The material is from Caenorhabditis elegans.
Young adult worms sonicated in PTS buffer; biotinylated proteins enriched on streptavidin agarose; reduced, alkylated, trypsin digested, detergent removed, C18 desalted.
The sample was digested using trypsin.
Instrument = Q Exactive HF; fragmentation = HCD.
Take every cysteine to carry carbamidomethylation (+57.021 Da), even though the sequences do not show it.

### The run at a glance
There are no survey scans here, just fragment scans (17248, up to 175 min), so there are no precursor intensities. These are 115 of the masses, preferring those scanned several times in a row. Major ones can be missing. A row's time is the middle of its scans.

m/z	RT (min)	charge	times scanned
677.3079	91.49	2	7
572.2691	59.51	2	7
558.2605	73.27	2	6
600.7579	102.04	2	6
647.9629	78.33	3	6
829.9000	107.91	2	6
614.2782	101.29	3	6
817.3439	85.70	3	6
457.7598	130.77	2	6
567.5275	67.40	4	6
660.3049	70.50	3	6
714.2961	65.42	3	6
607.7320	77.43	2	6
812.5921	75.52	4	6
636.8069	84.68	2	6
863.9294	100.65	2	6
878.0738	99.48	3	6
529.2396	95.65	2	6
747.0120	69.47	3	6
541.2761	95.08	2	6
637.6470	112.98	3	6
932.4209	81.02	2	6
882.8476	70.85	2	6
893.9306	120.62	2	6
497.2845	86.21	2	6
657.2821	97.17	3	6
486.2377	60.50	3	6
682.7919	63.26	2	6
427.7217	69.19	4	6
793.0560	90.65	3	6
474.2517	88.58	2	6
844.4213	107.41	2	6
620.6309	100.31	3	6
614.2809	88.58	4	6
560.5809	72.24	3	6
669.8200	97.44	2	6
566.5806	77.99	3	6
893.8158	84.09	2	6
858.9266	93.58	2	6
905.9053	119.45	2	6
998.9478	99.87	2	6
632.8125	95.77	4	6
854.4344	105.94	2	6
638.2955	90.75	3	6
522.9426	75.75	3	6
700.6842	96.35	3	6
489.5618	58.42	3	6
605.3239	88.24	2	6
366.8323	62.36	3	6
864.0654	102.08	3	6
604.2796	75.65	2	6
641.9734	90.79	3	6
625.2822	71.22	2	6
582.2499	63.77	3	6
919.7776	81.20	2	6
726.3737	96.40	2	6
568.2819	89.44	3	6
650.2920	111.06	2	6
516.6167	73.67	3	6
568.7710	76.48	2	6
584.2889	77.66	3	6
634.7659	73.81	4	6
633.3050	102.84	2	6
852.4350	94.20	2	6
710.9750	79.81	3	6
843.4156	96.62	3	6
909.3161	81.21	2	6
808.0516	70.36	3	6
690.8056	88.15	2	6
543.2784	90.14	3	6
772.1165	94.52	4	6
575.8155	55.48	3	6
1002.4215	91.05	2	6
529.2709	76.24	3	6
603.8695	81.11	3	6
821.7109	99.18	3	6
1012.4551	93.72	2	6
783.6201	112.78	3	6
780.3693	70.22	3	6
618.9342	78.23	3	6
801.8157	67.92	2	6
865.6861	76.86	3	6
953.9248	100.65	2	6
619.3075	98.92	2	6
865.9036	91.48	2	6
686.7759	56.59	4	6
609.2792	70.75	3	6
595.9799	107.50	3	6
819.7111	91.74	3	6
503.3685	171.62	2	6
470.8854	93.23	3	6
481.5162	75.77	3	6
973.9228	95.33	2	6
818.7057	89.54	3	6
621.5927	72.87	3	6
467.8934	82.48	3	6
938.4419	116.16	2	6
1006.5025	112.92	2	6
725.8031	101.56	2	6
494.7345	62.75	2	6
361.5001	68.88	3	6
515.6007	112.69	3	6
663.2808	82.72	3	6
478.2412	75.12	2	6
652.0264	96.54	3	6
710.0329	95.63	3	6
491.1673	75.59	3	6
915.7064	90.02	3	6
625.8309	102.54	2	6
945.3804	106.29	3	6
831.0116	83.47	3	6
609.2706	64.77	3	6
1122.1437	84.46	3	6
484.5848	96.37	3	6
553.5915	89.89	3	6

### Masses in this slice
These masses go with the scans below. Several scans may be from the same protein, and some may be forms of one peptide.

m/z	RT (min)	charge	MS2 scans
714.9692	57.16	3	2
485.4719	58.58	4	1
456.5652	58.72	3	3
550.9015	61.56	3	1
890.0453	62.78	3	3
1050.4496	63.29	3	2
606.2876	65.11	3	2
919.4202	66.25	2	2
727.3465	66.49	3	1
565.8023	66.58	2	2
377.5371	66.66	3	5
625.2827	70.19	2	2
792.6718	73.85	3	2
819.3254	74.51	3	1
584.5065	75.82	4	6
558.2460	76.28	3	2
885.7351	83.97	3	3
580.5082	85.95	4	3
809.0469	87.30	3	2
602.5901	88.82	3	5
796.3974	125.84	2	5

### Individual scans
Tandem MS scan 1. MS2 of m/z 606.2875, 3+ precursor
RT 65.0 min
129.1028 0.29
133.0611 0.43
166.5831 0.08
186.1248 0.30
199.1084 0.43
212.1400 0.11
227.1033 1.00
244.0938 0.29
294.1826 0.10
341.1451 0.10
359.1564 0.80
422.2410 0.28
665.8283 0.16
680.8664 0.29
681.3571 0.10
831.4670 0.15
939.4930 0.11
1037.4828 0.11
Interpreted peaks:
133.0611 y1 +N
359.1564 y3 +PE
1037.4828 b8
665.8283 b11++ +PPV
244.0938 y2-H2O
341.1451 y3-H2O
939.4930 b8-H3PO4
680.8664 b12-H3PO4++
199.1084 internal EP-CO
227.1033 internal EP
294.1826 internal PPV
422.2410 internal PPVQ
Suggested sequence: KNS(ph)IKEQEPPVQPEN, probability 0.90
Protein: SNAPIN protein homolog (snpn-1, O44445)

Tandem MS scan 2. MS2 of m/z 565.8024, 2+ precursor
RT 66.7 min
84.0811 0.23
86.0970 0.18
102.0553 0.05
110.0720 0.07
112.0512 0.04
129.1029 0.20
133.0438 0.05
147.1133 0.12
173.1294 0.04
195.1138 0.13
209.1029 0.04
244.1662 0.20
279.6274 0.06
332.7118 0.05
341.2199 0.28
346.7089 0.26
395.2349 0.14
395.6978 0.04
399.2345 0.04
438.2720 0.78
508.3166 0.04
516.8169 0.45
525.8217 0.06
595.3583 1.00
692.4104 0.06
Interpreted peaks:
147.1133 y1 +K
244.1662 y2 +P
341.2199 y3 +P
438.2720 y4 +P
399.2345 b3 +LER
395.6978 b6++ +LT(ph)P
129.1029 y1-H2O
595.3583 b5-H3PO4
692.4104 b6-H3PO4
346.7089 b6-H3PO4++
395.2349 b7-H3PO4++
516.8169 precursor-H3PO4++
195.1138 internal PP
84.0811 imm K-NH3
86.0970 imm L/I
102.0553 imm E
Suggested sequence: LERLT(ph)PPPK, probability 0.99
Protein: Potassium channel domain-containing protein (twk-49, Q65XY3)

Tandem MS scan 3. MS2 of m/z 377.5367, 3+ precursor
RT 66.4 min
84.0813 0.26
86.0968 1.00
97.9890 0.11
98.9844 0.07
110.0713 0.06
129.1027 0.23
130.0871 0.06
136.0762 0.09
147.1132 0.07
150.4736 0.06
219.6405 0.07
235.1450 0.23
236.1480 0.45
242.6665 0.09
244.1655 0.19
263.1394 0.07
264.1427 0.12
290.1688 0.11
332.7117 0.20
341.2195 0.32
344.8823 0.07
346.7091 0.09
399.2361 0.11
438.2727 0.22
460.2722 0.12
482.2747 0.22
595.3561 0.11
Same neutral mass as scan 2, in a different charge state and at about the same time. Shared peaks include that scan's b3, y1, y2, y3 and y4.
Interpreted peaks:
147.1132 y1 +K
244.1655 y2 +P
341.2195 y3 +P
438.2727 y4 +P
219.6405 y4++
399.2361 b3 +LER
129.1027 y1-H2O
130.0871 y1-NH3
460.2722 y8-H3PO4++
595.3561 b5-H3PO4
346.7091 b6-H3PO4++
344.8823 precursor-H3PO4+++
84.0813 imm K-NH3
86.0968 imm L/I
Suggested sequence: LERLT(ph)PPPK, probability 0.99
Protein: Potassium channel domain-containing protein (twk-49, Q65XY3)

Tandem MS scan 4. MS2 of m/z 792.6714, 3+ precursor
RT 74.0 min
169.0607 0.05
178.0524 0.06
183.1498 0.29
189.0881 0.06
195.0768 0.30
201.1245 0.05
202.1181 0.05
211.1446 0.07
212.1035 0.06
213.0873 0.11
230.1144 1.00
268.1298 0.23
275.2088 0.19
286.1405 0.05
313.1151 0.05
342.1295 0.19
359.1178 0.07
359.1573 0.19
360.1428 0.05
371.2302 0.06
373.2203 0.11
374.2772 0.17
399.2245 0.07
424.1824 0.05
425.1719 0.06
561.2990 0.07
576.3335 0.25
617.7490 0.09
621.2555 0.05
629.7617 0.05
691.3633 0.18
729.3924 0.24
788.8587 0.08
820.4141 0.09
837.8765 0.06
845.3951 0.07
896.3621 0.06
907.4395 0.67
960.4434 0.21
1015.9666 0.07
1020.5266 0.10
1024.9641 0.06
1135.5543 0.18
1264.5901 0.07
Interpreted peaks:
275.2088 y2 +KK
374.2772 y3 +V
576.3335 y5 +SD
691.3633 y6 +D
820.4141 y7 +E
907.4395 y8 +S
1020.5266 y9 +I
1135.5543 y10 +D
1264.5901 y11 +E
230.1144 b2 +TQ
359.1573 b3 +E
788.8587 y14-H3PO4++
845.3951 y15-H3PO4++
960.4434 y17-H3PO4++
1024.9641 y18-H3PO4++
212.1035 b2-H2O
213.0873 b2-NH3
342.1295 b3-NH3
202.1181 a2
201.1245 internal IS
360.1428 internal ETE
Suggested sequence: TQETELT(ph)DNEDISEDSDVKK, probability 0.99
Protein: Phospholipase (pld-1, G5EDU3)

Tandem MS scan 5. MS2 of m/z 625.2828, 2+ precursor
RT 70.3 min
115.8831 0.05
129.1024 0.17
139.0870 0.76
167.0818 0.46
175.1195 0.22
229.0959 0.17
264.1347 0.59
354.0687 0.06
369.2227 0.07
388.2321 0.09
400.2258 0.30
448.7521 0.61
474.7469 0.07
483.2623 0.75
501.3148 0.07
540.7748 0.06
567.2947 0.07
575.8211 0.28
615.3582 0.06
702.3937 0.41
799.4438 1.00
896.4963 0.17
Interpreted peaks:
175.1195 y1 +R
388.2321 y3 +NV
501.3148 y4 +L
615.3582 y5 +N
702.3937 y6 +S
799.4438 y7 +P
400.2258 y7++
896.4963 y8 +P
448.7521 y8++
354.0687 b3 +ADS(ph)
483.2623 y9-H3PO4++
540.7748 y10-H3PO4++
Suggested sequence: ADS(ph)PPSNLNVR, probability 0.99
Protein: Phospholipase (pld-1, G5EDU3)

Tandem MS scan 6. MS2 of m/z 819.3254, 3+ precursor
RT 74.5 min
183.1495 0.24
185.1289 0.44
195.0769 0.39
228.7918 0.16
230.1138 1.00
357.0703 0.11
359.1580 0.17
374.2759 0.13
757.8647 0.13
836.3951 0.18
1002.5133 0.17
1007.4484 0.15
Interpreted peaks:
374.2759 y3 +VKK
230.1138 b2 +TQ
359.1580 b3 +E
1002.5133 y9-H3PO4
Suggested sequence: TQETELT(ph)DNEDIS(ph)EDSDVKK, probability 0.20; TQETELT(ph)DNEDISEDS(ph)DVKK, probability 0.10; TQET(ph)ELTDNEDIS(ph)EDSDVKK, probability 0.10; TQET(ph)ELTDNEDISEDS(ph)DVKK, probability 0.05; something unlisted, probability 0.55
Protein: Phospholipase (pld-1, G5EDU3), if the peptide is right

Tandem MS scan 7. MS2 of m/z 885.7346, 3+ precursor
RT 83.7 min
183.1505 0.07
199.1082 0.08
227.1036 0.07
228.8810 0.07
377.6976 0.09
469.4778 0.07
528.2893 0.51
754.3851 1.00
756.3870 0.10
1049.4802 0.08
Interpreted peaks:
528.2893 y4
754.3851 y6 +PE
377.6976 y6++
1049.4802 b11-H3PO4
199.1082 internal EP-CO
227.1036 internal EP
Suggested sequence: ISGSEPS(ph)PSPQPLTDDNVPEPQQR, probability 0.20; ISGSEPSPS(ph)PQPLTDDNVPEPQQR, probability 0.20; IS(ph)GSEPSPSPQPLTDDNVPEPQQR, probability 0.05; ISGS(ph)EPSPSPQPLTDDNVPEPQQR, probability 0.05; something unlisted, probability 0.50
Protein: Rab-3-interacting molecule unc-10 (unc-10, Q22366), if the peptide is right

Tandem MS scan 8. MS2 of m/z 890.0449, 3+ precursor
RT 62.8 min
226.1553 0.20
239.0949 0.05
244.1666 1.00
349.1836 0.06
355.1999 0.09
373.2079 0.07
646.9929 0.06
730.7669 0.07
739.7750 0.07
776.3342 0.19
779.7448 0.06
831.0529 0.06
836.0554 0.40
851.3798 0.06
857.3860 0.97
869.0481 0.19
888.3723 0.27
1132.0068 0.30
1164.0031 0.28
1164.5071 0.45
Interpreted peaks:
244.1666 y2 +PK
373.2079 y3 +E
1132.0068 y19++
226.1553 y2-H2O
355.1999 y3-H2O
1164.0031 b20-H3PO4++
857.3860 precursor-H3PO4+++
1164.5071 b20-H3PO4++ M+1
Suggested sequence: (ac)-M(ox)ESEDEESRRPQTTSS(ph)GHLEPK, probability 0.15; (ac)-M(ox)ESEDEESRRPQTTS(ph)SGHLEPK, probability 0.15; (ac)-M(ox)ESEDEES(ph)RRPQTTSSGHLEPK, probability 0.15; (ac)-M(ox)ESEDEESRRPQTT(ph)SSGHLEPK, probability 0.05; something unlisted, probability 0.50
Protein: Phospholipase (pld-1, G5EDU3), if the peptide is right

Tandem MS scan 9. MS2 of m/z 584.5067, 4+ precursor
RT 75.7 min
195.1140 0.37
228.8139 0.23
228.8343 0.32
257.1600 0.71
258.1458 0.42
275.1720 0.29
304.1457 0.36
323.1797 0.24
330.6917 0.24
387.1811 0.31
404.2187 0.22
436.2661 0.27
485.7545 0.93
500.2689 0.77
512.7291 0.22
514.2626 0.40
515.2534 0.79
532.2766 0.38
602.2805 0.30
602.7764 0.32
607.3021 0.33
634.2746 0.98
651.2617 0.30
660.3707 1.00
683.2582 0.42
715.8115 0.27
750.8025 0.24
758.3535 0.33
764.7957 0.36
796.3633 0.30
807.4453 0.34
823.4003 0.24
Interpreted peaks:
275.1720 y2 +QK
404.2187 y3 +E
532.2766 y4 +Q
660.3707 y5 +K
330.6917 y5++
807.4453 y6 +F
485.7545 y7++ +Y
607.3021 y10++ +AGD
304.1457 b2 +RM(ox)
683.2582 b11++
764.7957 b12++ +Y
257.1600 y2-H2O
258.1458 y2-NH3
514.2626 y4-H2O
515.2534 y4-NH3
796.3633 y13-NH3++
387.1811 b3-H3PO4
500.2689 b4-H3PO4
758.3535 b6-H3PO4
512.7291 b8-H3PO4++
634.2746 b11-H3PO4++
715.8115 b12-H3PO4++
Suggested sequence: RM(ox)T(ph)IEEEHAGDYFKQEQK, probability 0.99
Protein: Pyruvate kinase (pyk-1, O17836)

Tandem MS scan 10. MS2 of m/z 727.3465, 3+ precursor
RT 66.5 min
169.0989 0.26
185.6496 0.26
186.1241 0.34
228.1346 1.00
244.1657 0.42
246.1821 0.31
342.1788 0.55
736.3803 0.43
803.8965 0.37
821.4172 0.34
Interpreted peaks:
246.1821 y2 +VK
736.3803 y14++
228.1346 b2 +LN
342.1788 b3 +N
821.4172 y16-H3PO4++
Suggested sequence: LNNVST(ph)PSGSLHTSESKDVK, probability 0.60; LNNVS(ph)TPSGSLHTSESKDVK, probability 0.15; something unlisted, probability 0.25
Protein: Casein kinase I gamma (csnk-1, Q8WQ99), if the peptide is right

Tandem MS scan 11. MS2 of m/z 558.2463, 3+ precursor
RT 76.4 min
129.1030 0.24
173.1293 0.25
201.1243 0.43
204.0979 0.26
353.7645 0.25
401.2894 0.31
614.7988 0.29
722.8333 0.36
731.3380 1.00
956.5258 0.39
Interpreted peaks:
401.2894 y3 +LLR
201.1243 b2 +LS
956.5258 y8-H3PO4
731.3380 y12-H3PO4++
173.1293 a2
Suggested sequence: LSEECNS(ph)EKDLLR, probability 0.90
Protein: Rab-3-interacting molecule unc-10 (unc-10, Q22366)

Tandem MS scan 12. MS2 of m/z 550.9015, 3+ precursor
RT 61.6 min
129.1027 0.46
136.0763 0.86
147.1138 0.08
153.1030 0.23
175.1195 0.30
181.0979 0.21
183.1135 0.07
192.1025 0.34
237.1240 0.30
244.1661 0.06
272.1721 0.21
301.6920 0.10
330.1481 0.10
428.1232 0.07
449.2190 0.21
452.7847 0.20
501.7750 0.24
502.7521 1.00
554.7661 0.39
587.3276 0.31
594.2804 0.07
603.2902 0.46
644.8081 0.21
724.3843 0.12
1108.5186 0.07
Interpreted peaks:
175.1195 y1 +R
587.3276 y6
724.3843 y7 +H
1108.5186 y11
554.7661 y11++
603.2902 y12++ +P
594.2804 y12-H2O++
644.8081 y13-H3PO4++
428.1232 b3-H2O
237.1240 a2
136.0763 imm Y
Suggested sequence: YTT(ph)PPDGDHGNAAVR, probability 0.80; Y(ph)TTPPDGDHGNAAVR, probability 0.05; something unlisted, probability 0.15
Protein: Potassium voltage-gated channel unc-103 (unc-103, G5EFJ9)

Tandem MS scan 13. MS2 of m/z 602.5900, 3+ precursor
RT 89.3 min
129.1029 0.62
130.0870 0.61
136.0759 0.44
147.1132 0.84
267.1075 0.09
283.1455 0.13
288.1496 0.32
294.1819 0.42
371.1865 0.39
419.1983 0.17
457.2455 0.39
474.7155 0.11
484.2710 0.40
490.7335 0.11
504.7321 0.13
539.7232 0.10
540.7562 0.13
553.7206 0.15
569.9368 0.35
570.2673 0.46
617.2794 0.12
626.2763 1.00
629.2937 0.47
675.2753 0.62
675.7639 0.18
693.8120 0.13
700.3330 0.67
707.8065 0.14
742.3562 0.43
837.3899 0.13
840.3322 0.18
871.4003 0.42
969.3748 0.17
Interpreted peaks:
147.1132 y1 +K
294.1819 y2 +F
457.2455 y3 +Y
629.2937 y5 +GD
700.3330 y6 +A
837.3899 y7 +H
419.1983 y7++
288.1496 b2 +RM
840.3322 b6
969.3748 b7 +E
553.7206 b8++ +H
129.1029 y1-H2O
130.0870 y1-NH3
474.7155 y8-H2O++
539.7232 y9-NH3++
371.1865 b3-H3PO4
484.2710 b4-H3PO4
742.3562 b6-H3PO4
871.4003 b7-H3PO4
504.7321 b8-H3PO4++
626.2763 b11-H3PO4++
707.8065 b12-H3PO4++
569.9368 precursor-H3PO4+++
267.1075 internal EH
136.0759 imm Y
570.2673 precursor-H3PO4+++ M+1
Suggested sequence: RMT(ph)IEEEHAGDYFK, probability 0.99
Protein: Pyruvate kinase (pyk-1, O17836)

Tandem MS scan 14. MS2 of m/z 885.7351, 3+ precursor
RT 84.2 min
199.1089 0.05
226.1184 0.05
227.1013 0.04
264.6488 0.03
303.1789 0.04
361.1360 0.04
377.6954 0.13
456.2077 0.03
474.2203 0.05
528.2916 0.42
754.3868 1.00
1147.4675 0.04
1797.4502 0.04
Interpreted peaks:
303.1789 y2 +QR
528.2916 y4 +PQ
264.6488 y4++
754.3868 y6 +PE
377.6954 y6++
474.2203 b5
1147.4675 b11
456.2077 b5-H2O
199.1089 internal EP-CO
226.1184 internal PQ
227.1013 internal EP
361.1360 internal SGSE
Suggested sequence: ISGSEPSPS(ph)PQPLTDDNVPEPQQR, probability 0.30; ISGSEPS(ph)PSPQPLTDDNVPEPQQR, probability 0.30; something unlisted, probability 0.40
Protein: Rab-3-interacting molecule unc-10 (unc-10, Q22366), if the peptide is right

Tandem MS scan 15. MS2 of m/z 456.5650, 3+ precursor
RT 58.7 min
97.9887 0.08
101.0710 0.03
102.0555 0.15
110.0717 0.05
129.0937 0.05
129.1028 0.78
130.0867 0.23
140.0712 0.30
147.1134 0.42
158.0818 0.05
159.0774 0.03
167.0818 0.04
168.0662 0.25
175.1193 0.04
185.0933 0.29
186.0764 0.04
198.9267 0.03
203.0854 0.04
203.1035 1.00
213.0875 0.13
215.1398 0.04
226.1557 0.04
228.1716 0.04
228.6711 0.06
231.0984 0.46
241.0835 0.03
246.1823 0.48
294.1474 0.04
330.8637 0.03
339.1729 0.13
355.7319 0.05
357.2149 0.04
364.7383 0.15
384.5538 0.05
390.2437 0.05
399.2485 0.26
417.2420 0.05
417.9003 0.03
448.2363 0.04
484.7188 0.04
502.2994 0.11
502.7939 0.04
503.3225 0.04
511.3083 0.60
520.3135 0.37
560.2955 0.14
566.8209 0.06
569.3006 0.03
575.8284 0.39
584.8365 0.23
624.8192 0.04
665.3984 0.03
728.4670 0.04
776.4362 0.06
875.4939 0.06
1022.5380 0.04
Interpreted peaks:
147.1134 y1 +K
246.1823 y2 +V
503.3225 y4 +KE
728.4670 y6 +PK
364.7383 y6++
448.2363 y7++ +S(ph)
569.3006 y9++ +EL
231.0984 b2 +TE
129.1028 y1-H2O
130.0867 y1-NH3
228.1716 y2-H2O
357.2149 y3-H2O
355.7319 y6-H2O++
399.2485 y7-H3PO4++
520.3135 y9-H3PO4++
560.2955 y9-H2O++
584.8365 y10-H3PO4++
624.8192 y10-H2O++
213.0875 b2-H2O
203.1035 a2
226.1557 internal PK
102.0555 imm E
Suggested sequence: TEELS(ph)PKKEVK, probability 0.99
Protein: Serine/threonine-protein phosphatase 4 regulatory subunit 3-like central domain-containing protein (smk-1, H2KYN6)

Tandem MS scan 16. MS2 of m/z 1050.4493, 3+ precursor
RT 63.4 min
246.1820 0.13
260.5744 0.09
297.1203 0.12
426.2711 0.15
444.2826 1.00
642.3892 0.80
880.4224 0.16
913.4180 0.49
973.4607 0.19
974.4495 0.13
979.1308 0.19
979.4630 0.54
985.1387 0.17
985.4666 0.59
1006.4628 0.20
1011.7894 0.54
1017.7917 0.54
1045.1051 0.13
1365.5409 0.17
Interpreted peaks: none
Suggested sequence: not identified

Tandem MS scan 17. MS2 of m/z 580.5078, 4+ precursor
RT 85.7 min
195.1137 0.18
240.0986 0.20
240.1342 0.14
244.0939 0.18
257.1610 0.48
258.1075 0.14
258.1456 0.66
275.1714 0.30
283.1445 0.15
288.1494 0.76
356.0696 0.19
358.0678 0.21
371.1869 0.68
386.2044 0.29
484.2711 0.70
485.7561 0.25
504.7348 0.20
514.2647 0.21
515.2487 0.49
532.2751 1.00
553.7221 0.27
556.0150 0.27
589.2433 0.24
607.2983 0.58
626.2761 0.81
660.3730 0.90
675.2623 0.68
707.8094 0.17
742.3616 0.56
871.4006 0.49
Relative to scan 9, this peptide measures about 16.00 Da lighter. Shared peaks include scan 9's y2, y4, y5, y7++ and y10++. Shifted by that mass, divided by the ion's charge: scan 9's b2 to 288.1494, b11++ to 675.2623.
Interpreted peaks:
275.1714 y2 +QK
532.2751 y4 +QE
660.3730 y5 +K
485.7561 y7++ +YF
607.2983 y10++ +AGD
288.1494 b2 +RM
553.7221 b8++
589.2433 b9++ +A
675.2623 b11++ +GD
257.1610 y2-H2O
258.1456 y2-NH3
386.2044 y3-H2O
514.2647 y4-H2O
515.2487 y4-NH3
371.1869 b3-H3PO4
484.2711 b4-H3PO4
742.3616 b6-H3PO4
871.4006 b7-H3PO4
504.7348 b8-H3PO4++
626.2761 b11-H3PO4++
707.8094 b12-H3PO4++
556.0150 precursor-H3PO4++++
240.0986 internal QE-H2O
244.0939 internal AGD
258.1075 internal QE
Suggested sequence: RMT(ph)IEEEHAGDYFKQEQK, probability 0.99
Protein: Pyruvate kinase (pyk-1, O17836)

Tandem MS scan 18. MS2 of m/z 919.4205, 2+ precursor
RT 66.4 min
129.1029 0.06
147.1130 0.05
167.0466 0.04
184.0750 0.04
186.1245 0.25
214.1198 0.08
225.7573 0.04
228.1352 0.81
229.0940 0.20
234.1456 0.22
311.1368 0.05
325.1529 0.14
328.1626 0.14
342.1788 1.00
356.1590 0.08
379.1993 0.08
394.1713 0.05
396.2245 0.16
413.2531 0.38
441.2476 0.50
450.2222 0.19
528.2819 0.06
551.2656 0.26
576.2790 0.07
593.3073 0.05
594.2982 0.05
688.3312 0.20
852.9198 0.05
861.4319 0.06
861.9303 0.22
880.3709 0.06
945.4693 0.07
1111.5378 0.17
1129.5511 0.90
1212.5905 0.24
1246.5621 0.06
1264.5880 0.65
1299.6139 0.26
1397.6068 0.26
Interpreted peaks:
147.1130 y1 +K
234.1456 y2 +S
450.2222 y4 +SE
551.2656 y5 +T
688.3312 y6 +H
945.4693 y9 +GSL
1129.5511 y11 +PS
1397.6068 y13 +ST(ph)
228.1352 b2 +LN
342.1788 b3 +N
441.2476 b4 +V
528.2819 b5 +S
129.1029 y1-H2O
1111.5378 y11-H2O
1212.5905 y12-H3PO4
1299.6139 y13-H3PO4
325.1529 b3-NH3
413.2531 a4
186.1245 internal NV-CO
214.1198 internal NV
229.0940 internal NN
328.1626 internal NNV
Suggested sequence: LNNVST(ph)PSGSLHTSESK, probability 0.95
Protein: Casein kinase I gamma (csnk-1, Q8WQ99)

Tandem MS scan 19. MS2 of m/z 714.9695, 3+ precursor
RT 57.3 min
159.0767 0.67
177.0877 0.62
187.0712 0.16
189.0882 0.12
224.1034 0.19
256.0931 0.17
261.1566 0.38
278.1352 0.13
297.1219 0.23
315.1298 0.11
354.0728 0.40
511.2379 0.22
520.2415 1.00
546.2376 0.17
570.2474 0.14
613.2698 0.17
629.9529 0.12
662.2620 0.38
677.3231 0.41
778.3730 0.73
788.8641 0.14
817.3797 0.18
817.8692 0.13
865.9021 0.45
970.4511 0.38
Interpreted peaks:
261.1566 y2 +NK
677.3231 y6
778.3730 y7 +T
788.8641 y14++
817.3797 y15++ +G
865.9021 y16++ +P
159.0767 b2 +AS
315.1298 b4-H3PO4
Suggested sequence: ASSS(ph)PGPSRDDEVTSSQNNK, probability 0.75; ASS(ph)SPGPSRDDEVTSSQNNK, probability 0.10; something unlisted, probability 0.15
Protein: Serine/threonine-protein phosphatase 4 regulatory subunit 3-like central domain-containing protein (smk-1, H2KYN6)

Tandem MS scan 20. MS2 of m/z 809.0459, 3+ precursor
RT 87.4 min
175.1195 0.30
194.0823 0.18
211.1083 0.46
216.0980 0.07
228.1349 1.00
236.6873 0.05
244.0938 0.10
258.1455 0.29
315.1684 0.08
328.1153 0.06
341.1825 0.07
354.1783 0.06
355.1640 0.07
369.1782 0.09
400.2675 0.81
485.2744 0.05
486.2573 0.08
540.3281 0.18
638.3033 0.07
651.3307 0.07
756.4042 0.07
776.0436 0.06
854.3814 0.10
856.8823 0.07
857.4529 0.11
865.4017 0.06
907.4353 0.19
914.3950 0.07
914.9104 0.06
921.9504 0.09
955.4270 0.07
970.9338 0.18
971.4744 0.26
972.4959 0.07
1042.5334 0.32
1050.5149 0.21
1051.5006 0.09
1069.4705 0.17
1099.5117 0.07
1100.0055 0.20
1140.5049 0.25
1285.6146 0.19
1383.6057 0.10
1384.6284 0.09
Interpreted peaks:
175.1195 y1 +R
400.2675 y3 +PK
638.3033 y5 +GT(ph)
854.3814 y7 +SE
955.4270 y8 +T
1069.4705 y9 +N
1140.5049 y10 +A
1383.6057 y12 +NE
856.8823 y15++ +ETV
914.3950 y16++ +D
970.9338 y17++ +L
1099.5117 y20++ +SGI
228.1349 b2 +VQ
315.1684 b3 +S
485.2744 b5 +GI
1042.5334 b10
1285.6146 b12 +NE
540.3281 y5-H3PO4
756.4042 y7-H3PO4
857.4529 y8-H3PO4
486.2573 y9-H3PO4++
865.4017 y16-H3PO4++
921.9504 y17-H3PO4++
1050.5149 y20-H3PO4++
211.1083 b2-NH3
354.1783 b4-H2O
355.1640 b4-NH3
216.0980 internal QS
244.0938 internal NE
258.1455 internal SGI
Suggested sequence: VQSGILDETVNEANTSEGT(ph)PKR, probability 0.99
Protein: Phospholipase (pld-1, G5EDU3)

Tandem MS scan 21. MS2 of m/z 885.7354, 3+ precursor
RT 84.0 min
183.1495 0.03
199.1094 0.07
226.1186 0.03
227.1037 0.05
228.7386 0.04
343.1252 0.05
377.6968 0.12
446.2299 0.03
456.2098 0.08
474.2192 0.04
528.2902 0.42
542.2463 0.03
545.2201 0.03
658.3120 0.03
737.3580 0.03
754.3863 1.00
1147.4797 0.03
Interpreted peaks:
528.2902 y4
754.3863 y6 +PE
377.6968 y6++
474.2192 b5
658.3120 b7 +PS
1147.4797 b11
456.2098 b5-H2O
199.1094 internal EP-CO
226.1186 internal PQ
227.1037 internal EP
542.2463 internal PLTDD
Suggested sequence: ISGSEPSPS(ph)PQPLTDDNVPEPQQR, probability 0.45; ISGSEPS(ph)PSPQPLTDDNVPEPQQR, probability 0.10; ISGSEPSPSPQPLT(ph)DDNVPEPQQR, probability 0.05; something unlisted, probability 0.40
Protein: Rab-3-interacting molecule unc-10 (unc-10, Q22366), if the peptide is right

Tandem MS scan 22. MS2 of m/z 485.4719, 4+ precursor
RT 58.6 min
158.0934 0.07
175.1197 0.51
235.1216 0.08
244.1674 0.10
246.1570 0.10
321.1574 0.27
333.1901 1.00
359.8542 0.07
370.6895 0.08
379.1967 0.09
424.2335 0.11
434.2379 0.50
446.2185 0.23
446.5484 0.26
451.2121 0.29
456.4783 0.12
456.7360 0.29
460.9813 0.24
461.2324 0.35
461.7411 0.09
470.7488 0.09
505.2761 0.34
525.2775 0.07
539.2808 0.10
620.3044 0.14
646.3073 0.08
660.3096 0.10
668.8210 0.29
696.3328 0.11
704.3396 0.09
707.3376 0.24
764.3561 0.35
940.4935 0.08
Interpreted peaks:
175.1197 y1 +R
246.1570 y2 +A
333.1901 y3 +S
434.2379 y4 +T
505.2761 y5 +A
620.3044 y6 +D
707.3376 y7 +S
764.3561 y8 +G
451.2121 y9++ +H
158.0934 y1-NH3
321.1574 b6-H3PO4++
370.6895 b7-H3PO4++
940.4935 b9-H3PO4
470.7488 b9-H3PO4++
539.2808 b10-H3PO4++
668.8210 b13-H3PO4++
704.3396 b14-H3PO4++
460.9813 precursor-H3PO4++++
461.2324 precursor-H3PO4++++ M+1
Suggested sequence: S(ph)GKRDDVSLHGSDATSAR, probability 0.98
Protein: Microtubule-actin cross-linking factor 1 (vab-10, A0A1N7SYP3)

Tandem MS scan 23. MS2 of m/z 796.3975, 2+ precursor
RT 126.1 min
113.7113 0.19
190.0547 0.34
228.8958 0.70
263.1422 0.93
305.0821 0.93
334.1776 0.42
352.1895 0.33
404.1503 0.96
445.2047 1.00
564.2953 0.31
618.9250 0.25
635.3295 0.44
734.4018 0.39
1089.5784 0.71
Interpreted peaks:
190.0547 b1 +(ac)-M(ox)
305.0821 b2 +D
404.1503 b3 +V
Suggested sequence: (ac)-M(ox)DVPSSSNVTGRRK, probability 0.60; something unlisted, probability 0.40
Protein: Condensin complex subunit dpy-26 (dpy-26, G5EGE9), if the peptide is right

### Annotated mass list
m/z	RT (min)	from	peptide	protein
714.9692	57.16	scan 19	ASSS(ph)PGPSRDDEVTSSQNNK (site uncertain)	smk-1
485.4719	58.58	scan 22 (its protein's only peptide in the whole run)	S(ph)GKRDDVSLHGSDATSAR	vab-10 (rests on one peptide)
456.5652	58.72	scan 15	TEELS(ph)PKKEVK	smk-1
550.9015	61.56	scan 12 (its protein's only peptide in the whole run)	YTT(ph)PPDGDHGNAAVR (site uncertain)	unc-103 (rests on one peptide)
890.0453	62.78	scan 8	(ac)-M(ox)ESEDEESRRPQTTSS(ph)GHLEPK (only a guess)	pld-1, if the peptide is right
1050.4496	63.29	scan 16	not assigned	-
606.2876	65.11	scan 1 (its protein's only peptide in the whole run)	KNS(ph)IKEQEPPVQPEN	snpn-1 (rests on one peptide)
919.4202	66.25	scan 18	LNNVST(ph)PSGSLHTSESK	csnk-1
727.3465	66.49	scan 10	LNNVST(ph)PSGSLHTSESKDVK (uncertain)	csnk-1, if the peptide is right
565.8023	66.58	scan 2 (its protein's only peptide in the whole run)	LERLT(ph)PPPK	twk-49 (rests on one peptide)
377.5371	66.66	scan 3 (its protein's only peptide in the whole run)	LERLT(ph)PPPK	twk-49 (rests on one peptide)
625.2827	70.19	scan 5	ADS(ph)PPSNLNVR	pld-1
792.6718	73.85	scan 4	TQETELT(ph)DNEDISEDSDVKK	pld-1
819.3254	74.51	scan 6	TQETELT(ph)DNEDIS(ph)EDSDVKK (only a guess)	pld-1, if the peptide is right
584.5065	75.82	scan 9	RM(ox)T(ph)IEEEHAGDYFKQEQK	pyk-1
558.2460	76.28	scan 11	LSEECNS(ph)EKDLLR	unc-10
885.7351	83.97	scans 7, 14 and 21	ISGSEPSPS(ph)PQPLTDDNVPEPQQR (only a guess)	unc-10, if the peptide is right
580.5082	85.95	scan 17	RMT(ph)IEEEHAGDYFKQEQK	pyk-1
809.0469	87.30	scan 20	VQSGILDETVNEANTSEGT(ph)PKR	pld-1
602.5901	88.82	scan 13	RMT(ph)IEEEHAGDYFK	pyk-1
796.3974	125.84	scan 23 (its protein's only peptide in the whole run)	(ac)-M(ox)DVPSSSNVTGRRK (uncertain)	dpy-26, if the peptide is right (rests on one peptide)

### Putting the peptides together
- Scans 4, 5 and 20: 3 peptides of Phospholipase (pld-1, G5EDU3). These scans cover residues 67-77, 303-324 and 748-767 of its 1427 residues. Scans 6 and 8 may belong here too.
- Scans 9, 13 and 17: 2 peptides of Pyruvate kinase (pyk-1, O17836). These scans cover residues 35-52 of its 562 residues.
- Scans 15 and 19: 2 peptides of Serine/threonine-protein phosphatase 4 regulatory subunit 3-like central domain-containing protein (smk-1, H2KYN6). These scans cover residues 98-108 and 943-962 of its 1085 residues.